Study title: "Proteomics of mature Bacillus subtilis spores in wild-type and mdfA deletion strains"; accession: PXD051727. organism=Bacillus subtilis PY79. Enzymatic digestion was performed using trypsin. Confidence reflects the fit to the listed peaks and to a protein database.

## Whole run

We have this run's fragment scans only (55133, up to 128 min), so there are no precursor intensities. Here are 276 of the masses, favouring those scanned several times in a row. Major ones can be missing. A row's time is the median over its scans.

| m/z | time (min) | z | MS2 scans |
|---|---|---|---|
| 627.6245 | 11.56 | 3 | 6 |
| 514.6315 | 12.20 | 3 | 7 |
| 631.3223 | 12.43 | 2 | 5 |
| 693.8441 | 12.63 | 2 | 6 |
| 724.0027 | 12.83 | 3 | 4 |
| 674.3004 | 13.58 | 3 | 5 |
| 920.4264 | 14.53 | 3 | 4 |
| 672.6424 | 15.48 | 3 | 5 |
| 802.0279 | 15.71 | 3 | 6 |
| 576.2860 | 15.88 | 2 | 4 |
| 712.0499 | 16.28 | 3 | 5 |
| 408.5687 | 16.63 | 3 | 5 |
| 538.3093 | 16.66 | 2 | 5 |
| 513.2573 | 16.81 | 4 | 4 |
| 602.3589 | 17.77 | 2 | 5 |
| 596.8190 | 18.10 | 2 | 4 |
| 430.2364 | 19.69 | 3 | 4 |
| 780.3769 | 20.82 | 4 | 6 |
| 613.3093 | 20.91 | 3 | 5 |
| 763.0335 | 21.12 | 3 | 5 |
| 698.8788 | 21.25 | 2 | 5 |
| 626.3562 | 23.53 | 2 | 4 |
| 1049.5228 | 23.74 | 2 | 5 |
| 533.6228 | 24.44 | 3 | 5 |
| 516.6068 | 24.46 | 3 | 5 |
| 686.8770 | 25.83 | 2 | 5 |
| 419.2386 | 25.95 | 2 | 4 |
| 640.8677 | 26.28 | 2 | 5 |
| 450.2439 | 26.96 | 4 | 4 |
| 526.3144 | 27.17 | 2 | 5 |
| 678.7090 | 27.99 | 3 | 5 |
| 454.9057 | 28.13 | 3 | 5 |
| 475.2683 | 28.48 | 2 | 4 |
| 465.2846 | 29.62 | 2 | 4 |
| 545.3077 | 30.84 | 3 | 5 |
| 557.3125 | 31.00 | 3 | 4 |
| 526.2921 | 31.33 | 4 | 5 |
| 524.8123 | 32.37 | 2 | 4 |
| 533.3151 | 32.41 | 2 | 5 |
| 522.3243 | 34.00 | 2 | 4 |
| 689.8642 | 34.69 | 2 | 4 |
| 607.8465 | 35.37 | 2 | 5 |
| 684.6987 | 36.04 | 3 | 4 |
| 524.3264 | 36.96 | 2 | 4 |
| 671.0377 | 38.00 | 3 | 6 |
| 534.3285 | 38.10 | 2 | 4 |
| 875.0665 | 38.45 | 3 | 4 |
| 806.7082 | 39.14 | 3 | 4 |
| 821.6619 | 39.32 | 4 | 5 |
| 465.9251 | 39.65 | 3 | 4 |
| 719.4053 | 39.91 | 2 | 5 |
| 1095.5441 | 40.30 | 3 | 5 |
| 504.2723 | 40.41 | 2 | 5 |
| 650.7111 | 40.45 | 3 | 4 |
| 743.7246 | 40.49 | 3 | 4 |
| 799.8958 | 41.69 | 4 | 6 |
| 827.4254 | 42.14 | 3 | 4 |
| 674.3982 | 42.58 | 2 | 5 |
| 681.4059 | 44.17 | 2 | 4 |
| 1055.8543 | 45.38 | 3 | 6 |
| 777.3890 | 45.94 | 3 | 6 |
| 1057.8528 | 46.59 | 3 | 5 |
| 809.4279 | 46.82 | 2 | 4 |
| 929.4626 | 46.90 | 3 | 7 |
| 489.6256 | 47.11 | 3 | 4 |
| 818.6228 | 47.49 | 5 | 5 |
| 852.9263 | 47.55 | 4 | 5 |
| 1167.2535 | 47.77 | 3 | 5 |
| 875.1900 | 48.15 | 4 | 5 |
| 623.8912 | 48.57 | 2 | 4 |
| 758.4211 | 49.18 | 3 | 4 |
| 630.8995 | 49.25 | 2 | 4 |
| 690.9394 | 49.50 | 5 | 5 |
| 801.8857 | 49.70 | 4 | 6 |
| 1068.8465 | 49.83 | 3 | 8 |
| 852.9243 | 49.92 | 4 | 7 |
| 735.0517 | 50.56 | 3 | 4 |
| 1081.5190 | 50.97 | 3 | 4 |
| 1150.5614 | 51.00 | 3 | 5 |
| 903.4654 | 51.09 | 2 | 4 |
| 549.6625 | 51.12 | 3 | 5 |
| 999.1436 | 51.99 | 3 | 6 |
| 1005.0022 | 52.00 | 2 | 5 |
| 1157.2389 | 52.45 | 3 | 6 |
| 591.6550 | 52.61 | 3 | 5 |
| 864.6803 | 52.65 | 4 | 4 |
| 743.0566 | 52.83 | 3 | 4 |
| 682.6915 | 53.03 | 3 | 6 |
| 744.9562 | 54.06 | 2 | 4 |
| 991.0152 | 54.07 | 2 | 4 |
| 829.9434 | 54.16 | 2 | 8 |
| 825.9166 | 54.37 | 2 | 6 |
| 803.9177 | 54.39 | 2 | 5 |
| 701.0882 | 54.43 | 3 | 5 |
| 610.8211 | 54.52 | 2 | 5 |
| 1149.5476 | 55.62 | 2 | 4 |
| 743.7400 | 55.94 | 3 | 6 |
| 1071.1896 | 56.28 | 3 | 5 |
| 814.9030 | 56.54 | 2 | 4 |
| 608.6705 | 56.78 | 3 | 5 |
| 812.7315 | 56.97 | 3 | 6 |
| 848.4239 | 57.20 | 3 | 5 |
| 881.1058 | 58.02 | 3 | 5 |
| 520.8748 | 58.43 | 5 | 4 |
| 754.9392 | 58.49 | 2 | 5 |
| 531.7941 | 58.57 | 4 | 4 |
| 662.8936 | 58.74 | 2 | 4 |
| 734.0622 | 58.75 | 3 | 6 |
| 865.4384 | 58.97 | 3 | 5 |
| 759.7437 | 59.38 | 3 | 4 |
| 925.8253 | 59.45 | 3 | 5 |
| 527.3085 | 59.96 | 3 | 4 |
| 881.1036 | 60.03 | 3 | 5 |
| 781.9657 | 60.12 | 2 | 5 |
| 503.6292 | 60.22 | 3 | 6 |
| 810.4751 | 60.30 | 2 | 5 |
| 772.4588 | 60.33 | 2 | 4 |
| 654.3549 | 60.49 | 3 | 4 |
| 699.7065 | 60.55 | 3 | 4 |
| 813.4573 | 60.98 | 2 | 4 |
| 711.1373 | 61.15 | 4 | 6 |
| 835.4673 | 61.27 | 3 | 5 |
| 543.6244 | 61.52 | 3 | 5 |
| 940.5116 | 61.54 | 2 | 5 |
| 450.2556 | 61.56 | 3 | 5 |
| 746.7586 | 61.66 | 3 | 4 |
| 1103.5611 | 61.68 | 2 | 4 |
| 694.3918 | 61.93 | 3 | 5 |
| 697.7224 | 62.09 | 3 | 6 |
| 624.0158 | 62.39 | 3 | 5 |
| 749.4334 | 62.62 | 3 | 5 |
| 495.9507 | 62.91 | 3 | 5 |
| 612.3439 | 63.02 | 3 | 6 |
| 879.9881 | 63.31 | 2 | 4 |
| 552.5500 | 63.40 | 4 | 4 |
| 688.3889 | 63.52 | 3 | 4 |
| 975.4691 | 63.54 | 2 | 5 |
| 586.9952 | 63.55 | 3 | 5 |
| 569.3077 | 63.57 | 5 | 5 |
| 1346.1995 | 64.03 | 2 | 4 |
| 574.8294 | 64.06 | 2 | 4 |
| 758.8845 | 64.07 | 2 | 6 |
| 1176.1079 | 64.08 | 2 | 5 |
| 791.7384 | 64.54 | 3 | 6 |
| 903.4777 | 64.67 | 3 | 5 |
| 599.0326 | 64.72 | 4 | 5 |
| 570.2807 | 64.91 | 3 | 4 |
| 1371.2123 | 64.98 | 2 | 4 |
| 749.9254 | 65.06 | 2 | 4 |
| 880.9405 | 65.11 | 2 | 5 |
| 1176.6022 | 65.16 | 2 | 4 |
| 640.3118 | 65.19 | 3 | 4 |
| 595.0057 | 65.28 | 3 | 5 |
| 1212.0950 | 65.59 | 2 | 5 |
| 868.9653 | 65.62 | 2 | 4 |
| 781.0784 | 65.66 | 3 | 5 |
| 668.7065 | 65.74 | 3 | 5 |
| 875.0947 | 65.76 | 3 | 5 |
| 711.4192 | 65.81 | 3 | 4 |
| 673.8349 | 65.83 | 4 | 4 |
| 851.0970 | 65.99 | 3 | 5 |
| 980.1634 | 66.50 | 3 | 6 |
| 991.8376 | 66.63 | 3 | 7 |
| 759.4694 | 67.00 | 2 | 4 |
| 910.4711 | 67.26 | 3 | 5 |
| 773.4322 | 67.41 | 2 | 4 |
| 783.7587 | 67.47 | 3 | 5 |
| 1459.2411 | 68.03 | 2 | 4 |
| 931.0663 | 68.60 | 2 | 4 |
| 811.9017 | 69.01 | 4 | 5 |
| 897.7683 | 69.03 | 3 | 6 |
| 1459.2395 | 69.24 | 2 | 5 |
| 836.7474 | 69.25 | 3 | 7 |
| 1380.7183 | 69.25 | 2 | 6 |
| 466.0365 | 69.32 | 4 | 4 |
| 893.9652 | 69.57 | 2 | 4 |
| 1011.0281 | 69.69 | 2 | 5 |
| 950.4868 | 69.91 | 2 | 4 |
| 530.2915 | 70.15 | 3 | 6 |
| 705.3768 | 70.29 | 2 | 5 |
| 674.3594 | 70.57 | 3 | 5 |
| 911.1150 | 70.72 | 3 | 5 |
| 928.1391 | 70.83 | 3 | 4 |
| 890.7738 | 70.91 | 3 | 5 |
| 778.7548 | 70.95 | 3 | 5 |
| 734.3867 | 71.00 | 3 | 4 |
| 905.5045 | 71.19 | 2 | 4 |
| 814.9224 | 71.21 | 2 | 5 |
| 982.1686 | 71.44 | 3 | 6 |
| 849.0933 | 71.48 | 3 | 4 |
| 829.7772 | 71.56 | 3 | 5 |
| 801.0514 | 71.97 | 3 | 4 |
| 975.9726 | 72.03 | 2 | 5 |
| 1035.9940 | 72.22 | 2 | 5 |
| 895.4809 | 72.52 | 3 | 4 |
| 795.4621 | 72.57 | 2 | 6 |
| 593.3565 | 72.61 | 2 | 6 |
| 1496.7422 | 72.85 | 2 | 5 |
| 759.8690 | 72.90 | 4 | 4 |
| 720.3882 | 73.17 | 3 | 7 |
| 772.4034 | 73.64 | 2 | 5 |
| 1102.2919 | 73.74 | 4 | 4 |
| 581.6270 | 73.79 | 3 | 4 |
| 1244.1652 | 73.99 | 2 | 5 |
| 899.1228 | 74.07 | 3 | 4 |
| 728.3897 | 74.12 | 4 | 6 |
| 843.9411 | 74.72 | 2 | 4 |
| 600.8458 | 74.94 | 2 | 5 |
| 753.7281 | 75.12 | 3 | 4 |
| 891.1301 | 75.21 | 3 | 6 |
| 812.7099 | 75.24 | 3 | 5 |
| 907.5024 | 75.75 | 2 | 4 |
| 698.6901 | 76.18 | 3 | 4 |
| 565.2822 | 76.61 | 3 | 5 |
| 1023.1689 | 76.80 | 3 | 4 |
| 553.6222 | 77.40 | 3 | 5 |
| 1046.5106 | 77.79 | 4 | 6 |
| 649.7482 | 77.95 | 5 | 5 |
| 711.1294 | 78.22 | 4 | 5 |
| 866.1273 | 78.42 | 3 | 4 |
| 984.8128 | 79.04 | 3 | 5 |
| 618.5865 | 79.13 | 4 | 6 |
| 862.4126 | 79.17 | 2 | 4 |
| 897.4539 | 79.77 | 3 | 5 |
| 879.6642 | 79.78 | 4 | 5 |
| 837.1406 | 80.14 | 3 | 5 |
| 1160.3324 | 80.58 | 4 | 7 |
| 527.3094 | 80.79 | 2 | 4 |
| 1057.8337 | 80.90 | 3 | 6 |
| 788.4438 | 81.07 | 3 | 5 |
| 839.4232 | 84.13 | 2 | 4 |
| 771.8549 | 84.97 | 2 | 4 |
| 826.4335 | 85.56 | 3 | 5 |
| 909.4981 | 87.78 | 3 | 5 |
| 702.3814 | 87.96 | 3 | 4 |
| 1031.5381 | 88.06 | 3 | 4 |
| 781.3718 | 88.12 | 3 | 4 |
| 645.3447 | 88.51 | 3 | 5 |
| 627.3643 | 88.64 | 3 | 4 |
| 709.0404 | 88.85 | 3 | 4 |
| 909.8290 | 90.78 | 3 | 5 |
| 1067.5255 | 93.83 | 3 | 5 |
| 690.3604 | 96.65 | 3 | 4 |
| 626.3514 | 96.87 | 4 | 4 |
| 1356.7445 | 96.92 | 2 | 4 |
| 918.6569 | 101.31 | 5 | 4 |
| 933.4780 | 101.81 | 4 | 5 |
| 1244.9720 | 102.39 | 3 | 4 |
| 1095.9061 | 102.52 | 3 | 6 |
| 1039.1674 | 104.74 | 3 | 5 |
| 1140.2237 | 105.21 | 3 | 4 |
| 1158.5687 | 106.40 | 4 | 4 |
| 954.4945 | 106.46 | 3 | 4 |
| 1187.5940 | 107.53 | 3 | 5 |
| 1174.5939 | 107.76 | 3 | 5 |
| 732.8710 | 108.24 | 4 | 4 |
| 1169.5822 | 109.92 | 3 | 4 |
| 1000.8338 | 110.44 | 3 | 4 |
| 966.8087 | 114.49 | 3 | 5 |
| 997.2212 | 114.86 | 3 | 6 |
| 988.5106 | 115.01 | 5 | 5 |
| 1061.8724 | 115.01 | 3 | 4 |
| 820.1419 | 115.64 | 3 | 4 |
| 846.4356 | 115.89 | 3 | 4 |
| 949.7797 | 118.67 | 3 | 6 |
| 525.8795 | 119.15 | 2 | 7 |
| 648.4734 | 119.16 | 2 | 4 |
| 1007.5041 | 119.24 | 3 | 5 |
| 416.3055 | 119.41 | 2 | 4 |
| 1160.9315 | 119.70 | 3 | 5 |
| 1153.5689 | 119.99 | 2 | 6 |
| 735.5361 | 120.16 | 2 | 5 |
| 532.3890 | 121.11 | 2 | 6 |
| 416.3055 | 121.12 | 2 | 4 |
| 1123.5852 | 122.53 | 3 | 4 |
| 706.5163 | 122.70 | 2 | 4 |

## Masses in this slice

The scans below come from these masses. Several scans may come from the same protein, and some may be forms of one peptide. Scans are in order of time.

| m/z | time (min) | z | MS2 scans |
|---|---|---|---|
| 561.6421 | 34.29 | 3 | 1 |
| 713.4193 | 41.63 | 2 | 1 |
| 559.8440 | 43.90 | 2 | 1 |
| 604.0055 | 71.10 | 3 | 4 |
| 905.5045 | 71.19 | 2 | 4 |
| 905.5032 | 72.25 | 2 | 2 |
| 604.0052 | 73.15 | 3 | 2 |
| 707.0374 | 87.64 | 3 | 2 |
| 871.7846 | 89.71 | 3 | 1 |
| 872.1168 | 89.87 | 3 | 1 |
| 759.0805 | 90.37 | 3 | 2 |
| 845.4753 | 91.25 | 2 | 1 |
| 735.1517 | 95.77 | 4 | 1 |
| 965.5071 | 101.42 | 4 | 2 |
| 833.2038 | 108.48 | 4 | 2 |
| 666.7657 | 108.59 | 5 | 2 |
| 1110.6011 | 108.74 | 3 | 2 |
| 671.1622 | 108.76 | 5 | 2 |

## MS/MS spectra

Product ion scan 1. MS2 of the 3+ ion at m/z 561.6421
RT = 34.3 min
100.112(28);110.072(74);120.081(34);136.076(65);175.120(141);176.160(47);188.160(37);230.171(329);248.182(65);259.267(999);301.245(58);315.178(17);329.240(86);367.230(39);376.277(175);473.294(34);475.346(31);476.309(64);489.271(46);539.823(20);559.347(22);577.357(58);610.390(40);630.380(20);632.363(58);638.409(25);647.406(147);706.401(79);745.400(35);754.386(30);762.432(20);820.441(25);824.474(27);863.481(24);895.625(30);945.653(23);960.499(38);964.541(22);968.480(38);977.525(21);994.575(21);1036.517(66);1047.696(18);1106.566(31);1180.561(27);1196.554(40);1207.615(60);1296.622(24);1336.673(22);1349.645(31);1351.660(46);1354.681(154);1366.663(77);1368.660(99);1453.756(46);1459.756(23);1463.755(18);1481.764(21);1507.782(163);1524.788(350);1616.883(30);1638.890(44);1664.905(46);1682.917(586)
Annotation:
  120.081 Imm-F
  175.120 y1
  230.171 whole tag
  301.245 a1
  329.240 b1
  476.309 b2
  559.347 b3-H2O
  577.357 b3
  630.380 y3-NH3
  647.406 y3
  706.401 b4
  745.400 y4-NH3
  762.432 y4
  820.441 b5
  863.481 y5
  960.499 y6-NH3
  977.525 y6
  1036.517 b7
  1106.566 y7
  1207.615 y8
  1336.673 y9-H2O
  1354.681 y9
  1682.917 precursor
Sequences that fit:
1. [TMT6plex]-VFTENTDK[TMT6plex]DR [99%]
Protein: Uncharacterized oxidoreductase YcsN (ycsN, P42972)

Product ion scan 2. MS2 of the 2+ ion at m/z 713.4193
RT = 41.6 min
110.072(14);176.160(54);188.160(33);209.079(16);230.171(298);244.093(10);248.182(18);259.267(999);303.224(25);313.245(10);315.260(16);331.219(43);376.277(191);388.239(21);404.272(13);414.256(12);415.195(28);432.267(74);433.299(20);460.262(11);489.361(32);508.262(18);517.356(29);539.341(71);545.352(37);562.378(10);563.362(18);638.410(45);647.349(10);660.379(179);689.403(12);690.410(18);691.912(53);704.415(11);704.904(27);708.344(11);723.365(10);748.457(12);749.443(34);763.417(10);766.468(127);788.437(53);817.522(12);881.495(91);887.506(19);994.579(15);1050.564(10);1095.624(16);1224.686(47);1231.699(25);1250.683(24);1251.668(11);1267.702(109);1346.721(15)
Annotation:
  230.171 whole tag
  303.224 a1
  331.219 b1
  376.277 y1
  404.272 a2
  414.256 b2-H2O
  432.267 b2
  517.356 a3
  539.341 y2
  545.352 b3
  638.410 y3
  660.379 b4
  704.415 precursor-H2O^2
  704.904 precursor-NH3^2
  748.457 y4-H2O
  749.443 y4-NH3
  766.468 y4
  788.437 b5
  881.495 y5
  887.506 b6
  994.579 y6
  1050.564 b7
  1095.624 y7
Sequences that fit:
1. [TMT6plex]-TTIN[Deamidated]QVYK[TMT6plex] [99%]
Protein: Asparagine--tRNA ligase (asnS, P39772)

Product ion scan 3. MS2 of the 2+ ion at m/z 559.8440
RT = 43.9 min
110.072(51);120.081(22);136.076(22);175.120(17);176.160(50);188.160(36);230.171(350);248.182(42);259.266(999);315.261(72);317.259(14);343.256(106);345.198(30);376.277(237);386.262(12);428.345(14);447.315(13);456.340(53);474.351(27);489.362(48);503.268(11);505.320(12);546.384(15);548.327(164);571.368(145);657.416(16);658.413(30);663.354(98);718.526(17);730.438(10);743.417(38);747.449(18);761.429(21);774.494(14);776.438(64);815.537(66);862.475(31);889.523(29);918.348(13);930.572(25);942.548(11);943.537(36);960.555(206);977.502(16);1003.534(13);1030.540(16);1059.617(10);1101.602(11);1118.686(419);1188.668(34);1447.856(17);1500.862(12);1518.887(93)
Annotation:
  136.076 Imm-Y
  230.171 whole tag
  315.261 a1
  343.256 b1
  428.345 a2
  456.340 b2
  548.327 y4
  571.368 b3
  663.354 y5
  776.438 y6
  1118.686 precursor
Sequences that fit:
1. [TMT6plex]-LLN[Deamidated]RLYP [90%]
Protein: Asparagine--tRNA ligase (asnS, P39772)

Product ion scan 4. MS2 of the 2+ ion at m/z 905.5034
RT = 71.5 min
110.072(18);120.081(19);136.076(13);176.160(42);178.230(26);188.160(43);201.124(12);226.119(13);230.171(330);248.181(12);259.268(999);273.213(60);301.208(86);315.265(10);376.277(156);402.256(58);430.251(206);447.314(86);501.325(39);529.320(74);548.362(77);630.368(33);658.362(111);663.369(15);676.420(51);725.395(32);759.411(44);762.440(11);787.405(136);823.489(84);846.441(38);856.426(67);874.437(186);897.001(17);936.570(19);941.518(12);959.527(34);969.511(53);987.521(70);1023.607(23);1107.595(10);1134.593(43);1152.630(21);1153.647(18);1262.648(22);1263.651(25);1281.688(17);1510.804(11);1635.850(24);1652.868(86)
Annotation:
  120.081 Imm-F
  201.124 internal SI
  230.171 whole tag
  273.213 a1
  301.208 b1
  376.277 y1
  402.256 a2
  430.251 b2
  447.314 y2
  501.325 a3
  529.320 b3
  548.362 y3
  630.368 a4
  658.362 b4
  676.420 y4
  759.411 a5
  787.405 b5
  823.489 y5
  846.441 a6
  856.426 b6-H2O
  874.437 b6
  936.570 y6
  959.527 a7
  969.511 b7-H2O
  987.521 b7
  1023.607 y7
  1134.593 b8
  1262.648 b9
  1263.651 b9 iso1
  1281.688 y9
Sequences that fit:
1. [TMT6plex]-AEVEESIFQTAK[TMT6plex] [99%]
Protein: Asparagine--tRNA ligase (asnS, P39772)

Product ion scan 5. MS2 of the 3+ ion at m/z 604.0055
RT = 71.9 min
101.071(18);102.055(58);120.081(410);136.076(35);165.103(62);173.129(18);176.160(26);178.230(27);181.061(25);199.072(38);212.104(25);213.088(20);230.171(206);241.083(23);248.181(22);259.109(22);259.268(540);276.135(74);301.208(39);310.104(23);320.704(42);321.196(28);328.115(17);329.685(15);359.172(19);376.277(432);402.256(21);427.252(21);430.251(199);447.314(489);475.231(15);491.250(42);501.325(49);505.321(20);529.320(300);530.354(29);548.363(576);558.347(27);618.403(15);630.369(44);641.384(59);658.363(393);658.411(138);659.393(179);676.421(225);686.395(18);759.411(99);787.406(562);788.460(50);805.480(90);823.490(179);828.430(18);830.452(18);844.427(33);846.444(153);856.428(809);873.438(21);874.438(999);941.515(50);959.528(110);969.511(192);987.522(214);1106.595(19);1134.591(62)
The same neutral mass as scan 4, at another charge and at about the same time. Recurring here: that scan's b6, b7, b8, y1, y2, y3, y4 and y5.
Annotation:
  101.071 Imm-Q
  102.055 Imm-E
  120.081 Imm-F
  230.171 whole tag
  276.135 internal FQ
  301.208 b1
  376.277 y1
  402.256 a2
  430.251 b2
  447.314 y2
  501.325 a3
  529.320 b3
  530.354 y3-H2O
  548.363 y3
  630.369 a4
  658.363 b4
  658.411 y4-H2O
  659.393 y4-NH3
  676.421 y4
  759.411 a5
  787.406 b5
  805.480 y5-H2O
  823.490 y5
  846.444 a6
  856.428 b6-H2O
  874.438 b6
  959.528 a7
  969.511 b7-H2O
  987.522 b7
  1106.595 a8
  1134.591 b8
Sequences that fit:
1. [TMT6plex]-AEVEESIFQTAK[TMT6plex] [99%]
Protein: Asparagine--tRNA ligase (asnS, P39772)

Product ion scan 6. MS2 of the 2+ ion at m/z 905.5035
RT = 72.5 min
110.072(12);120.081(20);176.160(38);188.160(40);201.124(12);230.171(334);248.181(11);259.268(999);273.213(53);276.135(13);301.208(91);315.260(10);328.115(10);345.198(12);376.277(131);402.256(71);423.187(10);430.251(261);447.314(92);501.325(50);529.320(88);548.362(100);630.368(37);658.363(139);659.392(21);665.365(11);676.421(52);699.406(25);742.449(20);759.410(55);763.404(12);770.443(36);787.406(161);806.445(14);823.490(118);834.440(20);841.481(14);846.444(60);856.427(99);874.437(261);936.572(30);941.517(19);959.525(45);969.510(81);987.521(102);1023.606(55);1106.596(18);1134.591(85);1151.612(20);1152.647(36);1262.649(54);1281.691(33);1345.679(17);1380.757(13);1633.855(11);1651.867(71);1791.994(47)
The same precursor as scan 4. The peaks in common include that scan's y1, y2, y3, y4, y5, y6, y7 and y9.
Annotation:
  120.081 Imm-F
  201.124 internal SI
  230.171 whole tag
  273.213 a1
  276.135 internal FQ
  301.208 b1
  376.277 y1
  402.256 a2
  430.251 b2
  447.314 y2
  501.325 a3
  529.320 b3
  548.362 y3
  630.368 a4
  658.363 b4
  659.392 y4-NH3
  676.421 y4
  759.410 a5
  787.406 b5
  823.490 y5
  846.444 a6
  856.427 b6-H2O
  874.437 b6
  936.572 y6
  959.525 a7
  969.510 b7-H2O
  987.521 b7
  1023.606 y7
  1106.596 a8
  1134.591 b8
  1152.647 y8
  1262.649 b9
  1281.691 y9
  1345.679 b10-H2O
  1380.757 y10
Sequences that fit:
1. [TMT6plex]-AEVEESIFQTAK[TMT6plex] [99%]
Protein: Asparagine--tRNA ligase (asnS, P39772)

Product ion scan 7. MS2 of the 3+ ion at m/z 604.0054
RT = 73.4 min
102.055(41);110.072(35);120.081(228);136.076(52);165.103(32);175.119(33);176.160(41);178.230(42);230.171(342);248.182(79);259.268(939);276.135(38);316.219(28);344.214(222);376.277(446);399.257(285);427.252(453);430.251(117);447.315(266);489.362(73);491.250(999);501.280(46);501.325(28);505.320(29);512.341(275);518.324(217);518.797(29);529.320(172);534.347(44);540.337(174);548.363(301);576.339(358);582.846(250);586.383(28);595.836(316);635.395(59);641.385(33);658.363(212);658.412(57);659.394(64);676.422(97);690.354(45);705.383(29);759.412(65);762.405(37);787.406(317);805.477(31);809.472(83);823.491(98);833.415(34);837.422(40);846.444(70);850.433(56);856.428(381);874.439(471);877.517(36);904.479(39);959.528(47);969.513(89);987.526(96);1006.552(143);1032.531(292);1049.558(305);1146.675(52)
The same precursor as scan 5, but 2 min later. The peaks in common include scan 5's b5, b6, b7, y1, y2, y3, y4 and y5.
Annotation:
  102.055 Imm-E
  120.081 Imm-F
  230.171 whole tag
  376.277 y1
  430.251 b2
  447.315 y2
  501.325 a3
  529.320 b3
  548.363 y3
  658.363 b4
  658.412 y4-H2O
  659.394 y4-NH3
  676.422 y4
  759.412 a5
  787.406 b5
  805.477 y5-H2O
  823.491 y5
  846.444 a6
  856.428 b6-H2O
  874.439 b6
  959.528 a7
  969.513 b7-H2O
  987.526 b7
Sequences that fit:
1. [TMT6plex]-AEVEESIFQTAK[TMT6plex] [99%]
Protein: Asparagine--tRNA ligase (asnS, P39772)

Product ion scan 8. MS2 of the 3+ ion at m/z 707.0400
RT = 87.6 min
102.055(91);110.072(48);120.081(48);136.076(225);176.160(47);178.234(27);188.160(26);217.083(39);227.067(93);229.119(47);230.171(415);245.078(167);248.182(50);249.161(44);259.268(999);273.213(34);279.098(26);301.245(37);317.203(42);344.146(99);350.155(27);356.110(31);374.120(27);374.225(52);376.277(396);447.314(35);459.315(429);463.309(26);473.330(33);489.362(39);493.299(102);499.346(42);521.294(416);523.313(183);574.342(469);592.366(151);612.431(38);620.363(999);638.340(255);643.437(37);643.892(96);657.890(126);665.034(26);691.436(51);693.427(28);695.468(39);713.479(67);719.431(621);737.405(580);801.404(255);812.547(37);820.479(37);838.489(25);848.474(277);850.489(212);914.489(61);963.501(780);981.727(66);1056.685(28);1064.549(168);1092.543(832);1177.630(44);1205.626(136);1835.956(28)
Annotation:
  102.055 Imm-E
  120.081 Imm-F
  136.076 Imm-Y
  217.083 internal ED-CO
  227.067 internal ED-H2O
  229.119 internal VE
  230.171 whole tag
  245.078 internal ED
  279.098 internal YD
  317.203 b1
  344.146 internal VED
  356.110 internal EDE-H2O
  374.120 internal EDE
  374.225 b2
  376.277 y1
  459.315 y2-CH4SO
  493.299 a3
  521.294 b3
  523.313 y2
  574.342 y3-CH4SO
  592.366 a4
  620.363 b4
  638.340 y3
  691.436 a5
  719.431 b5
  737.405 y4-CH4SO
  801.404 y4
  820.479 a6
  848.474 b6
  850.489 y5-CH4SO
  914.489 y5
  963.501 b7
  1064.549 a8
  1092.543 b8
  1177.630 a9
  1205.626 b9
Sequences that fit:
1. [TMT6plex]-SGFVVEDELLYDM[Oxidation]K[TMT6plex] [99%]
Protein: Uncharacterized N-acetyltransferase CgeE (cgeE, P42093)

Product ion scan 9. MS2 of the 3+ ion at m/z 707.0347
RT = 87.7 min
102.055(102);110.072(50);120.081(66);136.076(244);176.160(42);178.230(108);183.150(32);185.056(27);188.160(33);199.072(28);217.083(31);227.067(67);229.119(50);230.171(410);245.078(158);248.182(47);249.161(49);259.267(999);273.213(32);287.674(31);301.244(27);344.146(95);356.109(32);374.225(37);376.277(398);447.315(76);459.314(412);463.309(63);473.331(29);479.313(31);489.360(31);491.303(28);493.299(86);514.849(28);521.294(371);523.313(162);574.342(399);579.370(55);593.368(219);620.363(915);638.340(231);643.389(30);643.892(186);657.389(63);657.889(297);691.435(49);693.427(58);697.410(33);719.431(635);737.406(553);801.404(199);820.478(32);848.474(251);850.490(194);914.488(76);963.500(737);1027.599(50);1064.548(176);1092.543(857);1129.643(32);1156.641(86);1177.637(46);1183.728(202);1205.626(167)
The same precursor as scan 8 and at about the same time. Shared peaks include that scan's b7, b8, b9, y1, y2, y3, y4 and y5.
Annotation:
  102.055 Imm-E
  120.081 Imm-F
  136.076 Imm-Y
  217.083 internal ED-CO
  227.067 internal ED-H2O
  229.119 internal VE
  230.171 whole tag
  245.078 internal ED
  344.146 internal VED
  374.225 b2
  376.277 y1
  459.314 y2-CH4SO
  493.299 a3
  521.294 b3
  523.313 y2
  574.342 y3-CH4SO
  620.363 b4
  638.340 y3
  691.435 a5
  719.431 b5
  737.406 y4-CH4SO
  801.404 y4
  820.478 a6
  848.474 b6
  850.490 y5-CH4SO
  914.488 y5
  963.500 b7
  1064.548 a8
  1092.543 b8
  1177.637 a9
  1205.626 b9
Sequences that fit:
1. [TMT6plex]-SGFVVEDELLYDM[Oxidation]K[TMT6plex] [90%]
Protein: Uncharacterized N-acetyltransferase CgeE (cgeE, P42093)

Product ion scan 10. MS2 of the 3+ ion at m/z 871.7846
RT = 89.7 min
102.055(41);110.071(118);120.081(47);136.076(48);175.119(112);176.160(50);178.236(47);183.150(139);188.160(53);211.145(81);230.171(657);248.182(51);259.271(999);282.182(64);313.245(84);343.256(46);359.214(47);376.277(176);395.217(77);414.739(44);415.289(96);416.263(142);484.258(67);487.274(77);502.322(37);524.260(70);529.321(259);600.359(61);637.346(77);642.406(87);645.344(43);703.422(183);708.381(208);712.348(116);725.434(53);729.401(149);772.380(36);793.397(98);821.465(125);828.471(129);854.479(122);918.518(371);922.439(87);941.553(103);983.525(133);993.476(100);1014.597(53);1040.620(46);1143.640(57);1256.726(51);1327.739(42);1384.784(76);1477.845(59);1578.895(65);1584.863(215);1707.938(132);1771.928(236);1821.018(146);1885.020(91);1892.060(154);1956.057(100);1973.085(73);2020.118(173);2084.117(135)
Annotation:
  102.055 Imm-E
  110.071 Imm-H
  136.076 Imm-Y
  230.171 whole tag
  376.277 y1
  484.258 b7^2
  712.348 b4
  793.397 b5-H2O
Sequences that fit:
1. [TMT6plex]-TDHEVVGVIENMAYYESAK[TMT6plex] [60%]
2. other [40%]
Protein: Iron-sulfur cluster carrier protein (salA, P50863), if the peptide is right

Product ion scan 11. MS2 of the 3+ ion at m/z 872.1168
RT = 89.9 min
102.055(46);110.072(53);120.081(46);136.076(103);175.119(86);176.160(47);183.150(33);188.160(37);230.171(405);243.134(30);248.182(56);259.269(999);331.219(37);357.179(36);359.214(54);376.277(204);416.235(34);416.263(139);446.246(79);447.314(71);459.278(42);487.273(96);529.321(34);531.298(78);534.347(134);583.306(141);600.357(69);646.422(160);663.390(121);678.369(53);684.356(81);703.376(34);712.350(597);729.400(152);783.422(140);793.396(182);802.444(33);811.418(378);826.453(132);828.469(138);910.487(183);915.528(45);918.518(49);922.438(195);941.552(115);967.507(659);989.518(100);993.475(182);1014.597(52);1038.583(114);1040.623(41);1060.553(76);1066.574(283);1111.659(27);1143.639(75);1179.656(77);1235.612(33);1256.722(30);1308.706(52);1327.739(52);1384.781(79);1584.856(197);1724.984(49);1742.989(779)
Annotation:
  102.055 Imm-E
  110.072 Imm-H
  136.076 Imm-Y
  230.171 whole tag
  243.134 internal IE
  331.219 b1
  357.179 internal IEN
  376.277 y1
  446.246 b2
  447.314 y2
  534.347 y3
  583.306 b3
  663.390 y4
  684.356 a4
  712.350 b4
  783.422 a5
  811.418 b5
  826.453 y5
  910.487 b6
  967.507 b7
  989.518 y6
  1038.583 a8
  1060.553 y7
  1066.574 b8
  1179.656 b9
  1308.706 b10
Sequences that fit:
1. [TMT6plex]-TDHEVVGVIENMAYYESAK[TMT6plex] isolated at M+1 [98%]
Protein: Iron-sulfur cluster carrier protein (salA, P50863)

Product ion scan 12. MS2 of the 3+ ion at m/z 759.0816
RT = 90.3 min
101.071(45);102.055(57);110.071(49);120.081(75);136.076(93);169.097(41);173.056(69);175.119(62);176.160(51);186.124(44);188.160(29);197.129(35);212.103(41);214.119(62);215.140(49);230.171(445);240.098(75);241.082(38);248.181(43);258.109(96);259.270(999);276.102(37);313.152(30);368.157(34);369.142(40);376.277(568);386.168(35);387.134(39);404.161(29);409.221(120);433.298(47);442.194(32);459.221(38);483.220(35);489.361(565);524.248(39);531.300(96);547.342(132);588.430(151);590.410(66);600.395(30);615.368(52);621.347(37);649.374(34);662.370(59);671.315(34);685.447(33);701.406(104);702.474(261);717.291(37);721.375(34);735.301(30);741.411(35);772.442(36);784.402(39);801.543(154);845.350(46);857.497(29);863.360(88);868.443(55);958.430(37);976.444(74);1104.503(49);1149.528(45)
Annotation:
  101.071 Imm-Q
  102.055 Imm-E
  230.171 whole tag
  313.152 b4-H2O
  368.157 internal QQE-H2O
  376.277 y1
  386.168 internal QQE
  404.161 internal QM[Oxidation]Q
  442.194 b5-H2O
  489.361 y2
  588.430 y3
  685.447 y4-NH3
  702.474 y4
  717.291 b7-H2O
  735.301 b7
  801.543 y5
  845.350 b8-H2O
  863.360 b8
  958.430 b9-H2O
  976.444 b9
  1104.503 b10
Sequences that fit:
1. TGTAEQM[Oxidation]QIQQEIVNVLK[TMT6plex] [99%]
Protein: Iron-sulfur cluster carrier protein (salA, P50863)

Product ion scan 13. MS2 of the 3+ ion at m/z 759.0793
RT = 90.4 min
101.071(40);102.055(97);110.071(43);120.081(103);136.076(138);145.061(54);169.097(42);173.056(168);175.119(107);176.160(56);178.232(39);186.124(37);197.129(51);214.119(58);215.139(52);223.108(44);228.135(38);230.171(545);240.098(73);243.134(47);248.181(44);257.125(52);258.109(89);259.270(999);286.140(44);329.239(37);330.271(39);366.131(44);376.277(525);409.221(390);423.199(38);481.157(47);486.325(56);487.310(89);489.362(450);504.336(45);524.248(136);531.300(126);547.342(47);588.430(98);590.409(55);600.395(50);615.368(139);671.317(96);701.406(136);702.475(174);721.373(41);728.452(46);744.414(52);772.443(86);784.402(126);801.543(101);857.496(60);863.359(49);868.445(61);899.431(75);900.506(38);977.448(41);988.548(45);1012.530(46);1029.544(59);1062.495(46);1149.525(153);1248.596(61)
Same precursor as scan 12 and at about the same time. Recurring here: that scan's b8, y1, y2, y3, y4 and y5.
Annotation:
  101.071 Imm-Q
  102.055 Imm-E
  230.171 whole tag
  376.277 y1
  489.362 y2
  588.430 y3
  702.475 y4
  801.543 y5
  863.359 b8
Sequences that fit:
1. TGTAEQM[Oxidation]QIQQEIVNVLK[TMT6plex] [90%]
Protein: Iron-sulfur cluster carrier protein (salA, P50863)

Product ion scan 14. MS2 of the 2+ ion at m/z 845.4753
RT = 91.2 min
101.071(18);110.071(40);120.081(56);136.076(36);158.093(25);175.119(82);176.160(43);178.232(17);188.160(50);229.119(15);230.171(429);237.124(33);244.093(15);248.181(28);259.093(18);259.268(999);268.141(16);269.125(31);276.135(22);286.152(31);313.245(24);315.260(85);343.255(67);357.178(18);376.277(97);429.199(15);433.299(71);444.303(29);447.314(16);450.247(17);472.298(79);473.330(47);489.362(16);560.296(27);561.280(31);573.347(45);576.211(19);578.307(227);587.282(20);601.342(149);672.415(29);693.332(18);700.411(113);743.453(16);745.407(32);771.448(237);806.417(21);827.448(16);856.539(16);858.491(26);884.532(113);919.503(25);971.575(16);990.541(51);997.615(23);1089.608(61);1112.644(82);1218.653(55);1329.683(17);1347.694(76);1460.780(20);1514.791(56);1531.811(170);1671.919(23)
Annotation:
  101.071 Imm-Q
  120.081 Imm-F
  158.093 y1-NH3
  175.119 y1
  229.119 internal EV
  230.171 whole tag
  244.093 internal DQ
  259.093 internal EE
  276.135 internal QF
  286.152 y2-NH3
  315.260 a1
  343.255 b1
  357.178 internal LDQ
  429.199 internal EEVA
  444.303 a2
  450.247 y3
  472.298 b2
  560.296 y4-H2O
  561.280 y4-NH3
  573.347 a3
  578.307 y4
  601.342 b3
  672.415 a4
  693.332 y5
  700.411 b4
  743.453 a5
  771.448 b5
  806.417 y6
  856.539 a6
  884.532 b6
  919.503 y7
  990.541 y8
  997.615 b7
  1089.608 y9
  1112.644 b8
  1218.653 y10
  1329.683 y11-H2O
  1347.694 y11
Sequences that fit:
1. [TMT6plex]-IEEVAILDQFQR [99%]
Protein: Uncharacterized N-acetyltransferase CgeE (cgeE, P42093)

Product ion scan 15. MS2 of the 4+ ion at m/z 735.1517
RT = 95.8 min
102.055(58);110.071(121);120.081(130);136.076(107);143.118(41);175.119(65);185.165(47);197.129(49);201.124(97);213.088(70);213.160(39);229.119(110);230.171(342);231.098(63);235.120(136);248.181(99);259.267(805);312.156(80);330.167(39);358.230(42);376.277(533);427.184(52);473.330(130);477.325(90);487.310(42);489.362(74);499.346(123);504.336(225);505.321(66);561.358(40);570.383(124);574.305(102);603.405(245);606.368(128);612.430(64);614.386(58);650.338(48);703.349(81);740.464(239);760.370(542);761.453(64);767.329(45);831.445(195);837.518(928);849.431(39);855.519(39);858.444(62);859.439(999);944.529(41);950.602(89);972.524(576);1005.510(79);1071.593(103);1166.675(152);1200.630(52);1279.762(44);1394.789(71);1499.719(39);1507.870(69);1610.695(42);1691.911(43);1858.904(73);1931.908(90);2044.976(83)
Annotation:
  102.055 Imm-E
  110.071 Imm-H
  185.165 internal VI-CO
  201.124 internal LS
  213.088 internal ET-H2O
  213.160 internal VI
  229.119 internal VE
  230.171 whole tag
  231.098 internal ET
  235.120 internal PH
  312.156 internal VET-H2O
  330.167 internal VET
  358.230 b1
  376.277 y1
  487.310 y2-NH3
  504.336 y2
  574.305 b3
  603.405 y3
  703.349 b4
  740.464 y4
  760.370 b5
  831.445 a6
  837.518 y5
  859.439 b6
  944.529 a7
  950.602 y6
  972.524 b7
  1071.593 b8
  1166.675 y8
  1200.630 b9
  1279.762 y9
  1394.789 y10
  1507.870 y11
Sequences that fit:
1. [TMT6plex]-QTDEGVIVETEIDLSELPHVQK[TMT6plex] [99%]
Protein: Aldose 1-epimerase (galM, P39840)

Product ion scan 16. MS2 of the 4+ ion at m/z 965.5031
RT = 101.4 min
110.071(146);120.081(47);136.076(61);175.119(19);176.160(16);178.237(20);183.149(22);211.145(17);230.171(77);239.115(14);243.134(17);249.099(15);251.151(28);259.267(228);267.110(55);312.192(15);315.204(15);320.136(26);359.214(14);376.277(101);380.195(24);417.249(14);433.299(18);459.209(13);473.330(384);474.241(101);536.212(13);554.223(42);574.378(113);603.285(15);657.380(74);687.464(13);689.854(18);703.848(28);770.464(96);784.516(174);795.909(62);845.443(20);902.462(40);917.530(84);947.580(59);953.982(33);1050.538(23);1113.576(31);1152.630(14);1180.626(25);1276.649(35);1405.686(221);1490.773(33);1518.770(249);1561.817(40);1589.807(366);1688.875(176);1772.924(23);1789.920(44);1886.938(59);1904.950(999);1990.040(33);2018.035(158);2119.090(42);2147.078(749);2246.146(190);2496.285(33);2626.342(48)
Annotation:
  110.071 Imm-H
  136.076 Imm-Y
  183.149 internal PL-CO
  211.145 internal PL
  230.171 whole tag
  239.115 internal HE-CO
  243.134 internal EL
  249.099 internal HE-H2O
  251.151 internal IH
  267.110 internal HE
  312.192 internal PIT
  359.214 b1
  376.277 y1
  380.195 b4^2
  459.209 internal TDIE
  473.330 y2
  474.241 b2
  574.378 y3
  603.285 b3
  687.464 y4
  784.516 y5
  947.580 y6
  1113.576 b8
  1276.649 b9
  1405.686 b10
  1490.773 a11
  1518.770 b11
  1561.817 a12
  1589.807 b12
  1688.875 b13
  1789.920 b14
  1886.938 b15-H2O
  1904.950 b15
  1990.040 a16
  2018.035 b16
  2119.090 a17
  2147.078 b17
  2246.146 b18
  2496.285 b20
Sequences that fit:
1. [TMT6plex]-EDERSPLGYELAVTDIEVIHEATDYPITPK[TMT6plex] [99%]
Protein: Asparagine--tRNA ligase (asnS, P39772)
Probable co-eluting peptide: [TMT6plex]-LADGAIFYAVDDDANFSLM[Oxidation]SDLER, charge 3, m/z 965.13; its peaks: y1 175.119, y3 417.249, b5 657.380, b6 770.464, b7 917.530

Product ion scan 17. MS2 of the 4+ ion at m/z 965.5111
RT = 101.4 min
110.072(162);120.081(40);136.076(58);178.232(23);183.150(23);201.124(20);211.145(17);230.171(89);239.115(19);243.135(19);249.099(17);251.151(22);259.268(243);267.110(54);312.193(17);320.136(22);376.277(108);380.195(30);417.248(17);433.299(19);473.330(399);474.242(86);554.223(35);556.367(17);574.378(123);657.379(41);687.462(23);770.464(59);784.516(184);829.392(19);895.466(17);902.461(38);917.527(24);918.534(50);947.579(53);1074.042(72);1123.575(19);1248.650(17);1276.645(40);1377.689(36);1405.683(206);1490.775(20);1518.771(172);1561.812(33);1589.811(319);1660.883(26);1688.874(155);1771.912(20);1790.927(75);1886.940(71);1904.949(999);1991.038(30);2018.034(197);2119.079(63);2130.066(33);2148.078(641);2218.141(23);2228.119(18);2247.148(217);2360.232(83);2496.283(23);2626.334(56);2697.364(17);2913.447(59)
The same precursor as scan 16 and at about the same time. Recurring here: that scan's b16, b20, y1, y2, y3, y4, y5 and y6.
Annotation:
  110.072 Imm-H
  136.076 Imm-Y
  183.150 internal PL-CO
  201.124 internal VT
  211.145 internal PL
  230.171 whole tag
  239.115 internal HE-CO
  243.135 internal EL
  249.099 internal HE-H2O
  251.151 internal IH
  267.110 internal HE
  312.193 internal PIT
  376.277 y1
  380.195 b4^2
  473.330 y2
  474.242 b2
  556.367 y3-H2O
  574.378 y3
  687.462 y4
  784.516 y5
  829.392 b5-NH3
  895.466 b14^2
  947.579 y6
  1074.042 b17^2
  1123.575 b18^2
  1248.650 b20^2
  1276.645 b9
  1377.689 a10
  1405.683 b10
  1490.775 a11
  1518.771 b11
  1561.812 a12
  1589.811 b12
  1660.883 a13
  1688.874 b13
  1771.912 b14-H2O
  1886.940 b15-H2O
  1904.949 b15
  2018.034 b16
  2130.066 b17-NH3
  2228.119 b18-H2O
  2496.283 b20
Sequences that fit:
1. [TMT6plex]-EDERSPLGYELAVTDIEVIHEATDYPITPK[TMT6plex] [99%]
Protein: Asparagine--tRNA ligase (asnS, P39772)
Probable co-eluting peptide: [TMT6plex]-LADGAIFYAVDDDANFSLM[Oxidation]SDLER, charge 3, m/z 965.13; its peaks: y3 417.248, b5 657.379, b6 770.464, b7 917.527

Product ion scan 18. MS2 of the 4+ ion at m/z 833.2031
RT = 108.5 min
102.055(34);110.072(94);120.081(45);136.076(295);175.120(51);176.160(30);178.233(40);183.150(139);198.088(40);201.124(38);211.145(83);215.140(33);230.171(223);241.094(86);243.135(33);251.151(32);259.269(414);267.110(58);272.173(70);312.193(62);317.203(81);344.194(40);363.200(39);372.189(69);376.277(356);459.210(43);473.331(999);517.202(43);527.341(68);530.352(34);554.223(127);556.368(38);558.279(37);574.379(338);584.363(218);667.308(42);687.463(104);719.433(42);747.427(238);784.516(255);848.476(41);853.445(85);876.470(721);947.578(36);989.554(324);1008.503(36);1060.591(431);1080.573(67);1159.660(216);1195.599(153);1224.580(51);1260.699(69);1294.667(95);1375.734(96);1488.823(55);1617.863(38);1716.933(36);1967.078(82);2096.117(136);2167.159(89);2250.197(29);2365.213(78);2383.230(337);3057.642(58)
Relative to scan 16, this peptide measures about 529.20 Da lighter. The peaks in common include that scan's y1, y2, y3, y4, y5 and y6. Shifted by that mass: that scan's b8 to 584.363 (b4 here), b10 to 876.470 (b6 here), b11 to 989.554 (b7 here), b12 to 1060.591 (b8 here), b13 to 1159.660 (b9 here).
Annotation:
  102.055 Imm-E
  110.072 Imm-H
  136.076 Imm-Y
  183.150 internal PL-CO
  201.124 internal VT
  211.145 internal PL
  215.140 internal IT
  230.171 whole tag
  243.135 internal EL
  251.151 internal IH
  267.110 internal HE
  312.193 internal PIT
  317.203 b1
  376.277 y1
  459.210 internal TDIE
  473.331 y2
  527.341 b3
  556.368 y3-H2O
  574.379 y3
  584.363 b4
  687.463 y4
  719.433 a5
  747.427 b5
  784.516 y5
  848.476 a6
  876.470 b6
  947.578 y6
  989.554 b7
  1060.591 b8
  1159.660 b9
  1260.699 b10
  1375.734 b11
  1488.823 b12
  1617.863 b13
  1716.933 b14
  1967.078 b16
  2096.117 b17
  2167.159 b18
  2250.197 b19-H2O
  2365.213 b20-H2O
  2383.230 b20
Sequences that fit:
1. [TMT6plex]-SPLGYELAVTDIEVIHEATDYPITPK[TMT6plex] [99%]
Protein: Asparagine--tRNA ligase (asnS, P39772)

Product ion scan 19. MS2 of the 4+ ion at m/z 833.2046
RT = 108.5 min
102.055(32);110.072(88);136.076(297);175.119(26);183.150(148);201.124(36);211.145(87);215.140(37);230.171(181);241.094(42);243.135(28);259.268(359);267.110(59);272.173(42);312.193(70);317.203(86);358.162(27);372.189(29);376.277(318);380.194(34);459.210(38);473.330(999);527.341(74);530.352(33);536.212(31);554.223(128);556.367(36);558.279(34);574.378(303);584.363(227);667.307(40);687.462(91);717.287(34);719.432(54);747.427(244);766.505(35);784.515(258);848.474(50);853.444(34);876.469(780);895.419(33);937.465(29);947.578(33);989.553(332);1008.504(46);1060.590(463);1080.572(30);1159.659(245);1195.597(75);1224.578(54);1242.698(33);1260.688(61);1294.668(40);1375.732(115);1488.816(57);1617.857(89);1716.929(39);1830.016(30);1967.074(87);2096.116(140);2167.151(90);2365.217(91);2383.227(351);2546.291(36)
Same precursor as scan 18 and at about the same time. The peaks in common include scan 18's b18, b20, y1, y2, y3, y4, y5 and y6.
Annotation:
  102.055 Imm-E
  110.072 Imm-H
  136.076 Imm-Y
  183.150 internal PL-CO
  201.124 internal VT
  211.145 internal PL
  215.140 internal IT
  230.171 whole tag
  243.135 internal EL
  267.110 internal HE
  312.193 internal PIT
  317.203 b1
  358.162 internal DIE
  376.277 y1
  380.194 internal IHE
  459.210 internal TDIE
  473.330 y2
  527.341 b3
  556.367 y3-H2O
  574.378 y3
  584.363 b4
  687.462 y4
  719.432 a5
  747.427 b5
  766.505 y5-H2O
  784.515 y5
  848.474 a6
  876.469 b6
  947.578 y6
  989.553 b7
  1060.590 b8
  1159.659 b9
  1242.698 b10-H2O
  1375.732 b11
  1488.816 b12
  1617.857 b13
  1716.929 b14
  1830.016 b15
  1967.074 b16
  2096.116 b17
  2167.151 b18
  2365.217 b20-H2O
  2383.227 b20
  2546.291 b21
Sequences that fit:
1. [TMT6plex]-SPLGYELAVTDIEVIHEATDYPITPK[TMT6plex] [99%]
Protein: Asparagine--tRNA ligase (asnS, P39772)

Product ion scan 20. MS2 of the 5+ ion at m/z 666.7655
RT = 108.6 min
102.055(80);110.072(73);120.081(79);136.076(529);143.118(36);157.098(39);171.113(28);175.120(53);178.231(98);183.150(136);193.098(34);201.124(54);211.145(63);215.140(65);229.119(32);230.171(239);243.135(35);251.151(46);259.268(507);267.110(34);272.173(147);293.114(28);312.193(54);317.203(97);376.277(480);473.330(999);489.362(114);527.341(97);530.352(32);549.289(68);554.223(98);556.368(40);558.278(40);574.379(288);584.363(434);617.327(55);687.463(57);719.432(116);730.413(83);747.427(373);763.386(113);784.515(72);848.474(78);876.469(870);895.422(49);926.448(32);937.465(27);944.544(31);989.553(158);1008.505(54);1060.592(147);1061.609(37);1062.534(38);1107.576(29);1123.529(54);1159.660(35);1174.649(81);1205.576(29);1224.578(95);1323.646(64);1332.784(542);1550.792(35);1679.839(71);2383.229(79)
Same neutral mass as scan 19, at another charge and at about the same time. Shared peaks include that scan's b8, b9, b20, y1, y2, y3, y4 and y5.
Annotation:
  102.055 Imm-E
  110.072 Imm-H
  136.076 Imm-Y
  143.118 internal LG-CO
  171.113 internal LG
  183.150 internal PL-CO
  201.124 internal VT
  211.145 internal PL
  215.140 internal IT
  229.119 internal DI
  230.171 whole tag
  243.135 internal EL
  251.151 internal IH
  267.110 internal HE
  293.114 internal YE
  312.193 internal PIT
  317.203 b1
  376.277 y1
  473.330 y2
  527.341 b3
  556.368 y3-H2O
  574.379 y3
  584.363 b4
  687.463 y4
  719.432 a5
  747.427 b5
  784.515 y5
  848.474 a6
  876.469 b6
  989.553 b7
  1060.592 b8
  1159.660 b9
  2383.229 b20
Sequences that fit:
1. [TMT6plex]-SPLGYELAVTDIEVIHEATDYPITPK[TMT6plex] [99%]
Protein: Asparagine--tRNA ligase (asnS, P39772)

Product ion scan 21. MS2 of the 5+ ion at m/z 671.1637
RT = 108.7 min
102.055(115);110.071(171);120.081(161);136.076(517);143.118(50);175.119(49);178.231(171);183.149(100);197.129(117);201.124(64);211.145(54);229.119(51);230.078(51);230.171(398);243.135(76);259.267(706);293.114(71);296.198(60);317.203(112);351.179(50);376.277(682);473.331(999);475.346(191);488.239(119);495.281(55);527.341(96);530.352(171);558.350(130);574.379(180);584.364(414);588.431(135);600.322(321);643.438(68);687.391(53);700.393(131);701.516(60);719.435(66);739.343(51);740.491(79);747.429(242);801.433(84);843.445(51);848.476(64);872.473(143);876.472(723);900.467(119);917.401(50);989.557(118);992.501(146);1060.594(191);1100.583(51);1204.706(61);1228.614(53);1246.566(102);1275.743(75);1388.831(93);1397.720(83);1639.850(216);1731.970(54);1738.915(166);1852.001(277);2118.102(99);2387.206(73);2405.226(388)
Relative to scan 20, this peptide measures about 21.99 Da heavier. Shared peaks include that scan's b4, b5, b6, b7, b8, y1, y2 and y3. Shifted by that mass: scan 20's b20 to 2405.226.
Annotation:
  102.055 Imm-E
  110.071 Imm-H
  136.076 Imm-Y
  183.149 internal PL-CO
  201.124 internal VT
  211.145 internal PL
  229.119 internal EV
  230.171 whole tag
  243.135 internal EL
  293.114 internal YE
  317.203 b1
  376.277 y1
  473.331 y2
  527.341 b3
  574.379 y3
  584.364 b4
  719.435 a5
  747.429 b5
  848.476 a6
  876.472 b6
  989.557 b7
  1060.594 b8
  1397.720 b11
  1639.850 b13
  1738.915 b14
  1852.001 b15
  2118.102 b17
  2387.206 b20-H2O
  2405.226 b20
Sequences that fit:
1. [TMT6plex]-SPLGYELAVTDIEVIHEATDYPITPK[TMT6plex] + a sodium ion in place of a proton (+21.982 Da) (site open) [90%]
Protein: Asparagine--tRNA ligase (asnS, P39772)

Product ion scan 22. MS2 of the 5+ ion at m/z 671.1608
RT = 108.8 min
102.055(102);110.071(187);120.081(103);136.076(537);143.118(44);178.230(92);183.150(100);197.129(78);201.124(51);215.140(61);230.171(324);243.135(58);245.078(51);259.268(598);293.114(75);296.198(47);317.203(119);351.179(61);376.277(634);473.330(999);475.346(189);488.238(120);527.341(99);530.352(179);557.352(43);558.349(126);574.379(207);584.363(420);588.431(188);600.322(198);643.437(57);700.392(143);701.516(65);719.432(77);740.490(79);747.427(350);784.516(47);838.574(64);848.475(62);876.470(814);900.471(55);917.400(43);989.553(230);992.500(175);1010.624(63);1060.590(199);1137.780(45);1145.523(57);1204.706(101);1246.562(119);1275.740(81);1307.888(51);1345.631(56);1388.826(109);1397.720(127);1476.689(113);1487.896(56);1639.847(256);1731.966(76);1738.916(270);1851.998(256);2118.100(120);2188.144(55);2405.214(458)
Same precursor as scan 21 and at about the same time. Shared peaks include scan 21's b13, b14, b15, b17, b20, y1, y2 and y3.
Annotation:
  102.055 Imm-E
  110.071 Imm-H
  136.076 Imm-Y
  197.129 internal IT-H2O
  201.124 internal VT
  215.140 internal IT
  230.171 whole tag
  243.135 internal EL
  293.114 internal YE
  317.203 b1
  376.277 y1
  473.330 y2
  527.341 b3
  557.352 y3-NH3
  574.379 y3
  584.363 b4
  719.432 a5
  747.427 b5
  784.516 y5
  848.475 a6
  876.470 b6
  989.553 b7
  1060.590 b8
  1397.720 b11
  1639.847 b13
  1738.916 b14
  1851.998 b15
  2118.100 b17
  2405.214 b20
Sequences that fit:
1. [TMT6plex]-SPLGYELAVTDIEVIHEATDYPITPK[TMT6plex] and a sodium ion in place of a proton (+21.982 Da), position not fixed by the fragments [90%]
Protein: Asparagine--tRNA ligase (asnS, P39772)

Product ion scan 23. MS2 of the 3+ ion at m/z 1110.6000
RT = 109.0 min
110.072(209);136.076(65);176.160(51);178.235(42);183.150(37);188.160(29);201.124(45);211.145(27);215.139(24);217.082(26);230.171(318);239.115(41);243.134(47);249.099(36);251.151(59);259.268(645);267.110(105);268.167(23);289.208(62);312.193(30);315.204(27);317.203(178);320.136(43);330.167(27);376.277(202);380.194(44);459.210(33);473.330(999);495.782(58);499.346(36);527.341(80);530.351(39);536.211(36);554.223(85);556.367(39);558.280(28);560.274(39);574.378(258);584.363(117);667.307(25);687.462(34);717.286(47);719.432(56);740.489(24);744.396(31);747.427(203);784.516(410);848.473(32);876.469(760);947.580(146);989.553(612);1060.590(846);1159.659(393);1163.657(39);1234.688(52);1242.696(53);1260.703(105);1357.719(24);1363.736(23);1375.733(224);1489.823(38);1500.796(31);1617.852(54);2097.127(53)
The same neutral mass as scan 18, in a different charge state. Shared peaks include that scan's b11, b13, y1, y2, y3, y4, y5 and y6.
Annotation:
  110.072 Imm-H
  136.076 Imm-Y
  183.150 internal PL-CO
  201.124 internal VT
  211.145 internal PL
  215.139 internal IT
  217.082 internal TD
  230.171 whole tag
  239.115 internal HE-CO
  243.134 internal EL
  249.099 internal HE-H2O
  251.151 internal IH
  267.110 internal HE
  268.167 internal PLG
  289.208 a1
  312.193 internal PIT
  317.203 b1
  330.167 internal TDI
  376.277 y1
  380.194 internal IHE
  459.210 internal TDIE
  473.330 y2
  499.346 a3
  527.341 b3
  556.367 y3-H2O
  560.274 internal PLGYE
  574.378 y3
  584.363 b4
  687.462 y4
  719.432 a5
  747.427 b5
  784.516 y5
  848.473 a6
  876.469 b6
  947.580 y6
  989.553 b7
  1060.590 b8
  1159.659 b9
  1163.657 y8
  1234.688 y9
  1242.696 b10-H2O
  1260.703 b10
  1357.719 b11-H2O
  1363.736 y10
  1375.733 b11
  1500.796 y11
  1617.852 b13
Sequences that fit:
1. [TMT6plex]-SPLGYELAVTDIEVIHEATDYPITPK[TMT6plex] [99%]
Protein: Asparagine--tRNA ligase (asnS, P39772)

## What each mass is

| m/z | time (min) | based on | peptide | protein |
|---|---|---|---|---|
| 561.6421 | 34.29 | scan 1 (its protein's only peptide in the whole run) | [TMT6plex]-VFTENTDK[TMT6plex]DR | ycsN (rests on one peptide) |
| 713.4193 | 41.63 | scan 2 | [TMT6plex]-TTIN[Deamidated]QVYK[TMT6plex] | asnS |
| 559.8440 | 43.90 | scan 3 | [TMT6plex]-LLN[Deamidated]RLYP | asnS |
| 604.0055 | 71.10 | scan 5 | [TMT6plex]-AEVEESIFQTAK[TMT6plex] | asnS |
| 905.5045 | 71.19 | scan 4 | [TMT6plex]-AEVEESIFQTAK[TMT6plex] | asnS |
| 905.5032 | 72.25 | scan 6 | [TMT6plex]-AEVEESIFQTAK[TMT6plex] | asnS |
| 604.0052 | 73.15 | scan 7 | [TMT6plex]-AEVEESIFQTAK[TMT6plex] | asnS |
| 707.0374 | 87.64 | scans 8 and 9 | [TMT6plex]-SGFVVEDELLYDM[Oxidation]K[TMT6plex] | cgeE |
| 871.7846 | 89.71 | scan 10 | [TMT6plex]-TDHEVVGVIENMAYYESAK[TMT6plex] (uncertain) | salA, if the peptide is right |
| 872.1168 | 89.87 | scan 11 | [TMT6plex]-TDHEVVGVIENMAYYESAK[TMT6plex] isolated at M+1 | salA |
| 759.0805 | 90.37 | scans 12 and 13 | TGTAEQM[Oxidation]QIQQEIVNVLK[TMT6plex] | salA |
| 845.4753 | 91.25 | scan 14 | [TMT6plex]-IEEVAILDQFQR | cgeE |
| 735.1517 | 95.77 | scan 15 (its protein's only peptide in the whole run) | [TMT6plex]-QTDEGVIVETEIDLSELPHVQK[TMT6plex] | galM (rests on one peptide) |
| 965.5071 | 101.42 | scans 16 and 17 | [TMT6plex]-EDERSPLGYELAVTDIEVIHEATDYPITPK[TMT6plex] | asnS |
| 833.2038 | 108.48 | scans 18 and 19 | [TMT6plex]-SPLGYELAVTDIEVIHEATDYPITPK[TMT6plex] | asnS |
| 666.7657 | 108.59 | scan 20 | [TMT6plex]-SPLGYELAVTDIEVIHEATDYPITPK[TMT6plex] | asnS |
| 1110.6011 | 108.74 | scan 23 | [TMT6plex]-SPLGYELAVTDIEVIHEATDYPITPK[TMT6plex] | asnS |
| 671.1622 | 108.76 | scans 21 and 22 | [TMT6plex]-SPLGYELAVTDIEVIHEATDYPITPK[TMT6plex] with a sodium ion in place of a proton (+21.982 Da); the site is not settled | asnS |

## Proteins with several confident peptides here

- Scans 2, 3, 4, 5, 6, 7, 16, 17, 18, 19, 20, 21, 22 and 23: 5 peptides of Asparagine--tRNA ligase (asnS, P39772). These scans cover residues 3-10, 50-61, 77-106 and 424-430 of its 430 residues.
- Scans 8, 9 and 14: 2 peptides of Uncharacterized N-acetyltransferase CgeE (cgeE, P42093). These scans cover residues 90-103 and 191-202 of its 259 residues.
- Scans 11, 12 and 13: 2 peptides of Iron-sulfur cluster carrier protein (salA, P50863). These scans cover residues 50-67 and 264-282 of its 352 residues. Scan 10 may belong here too.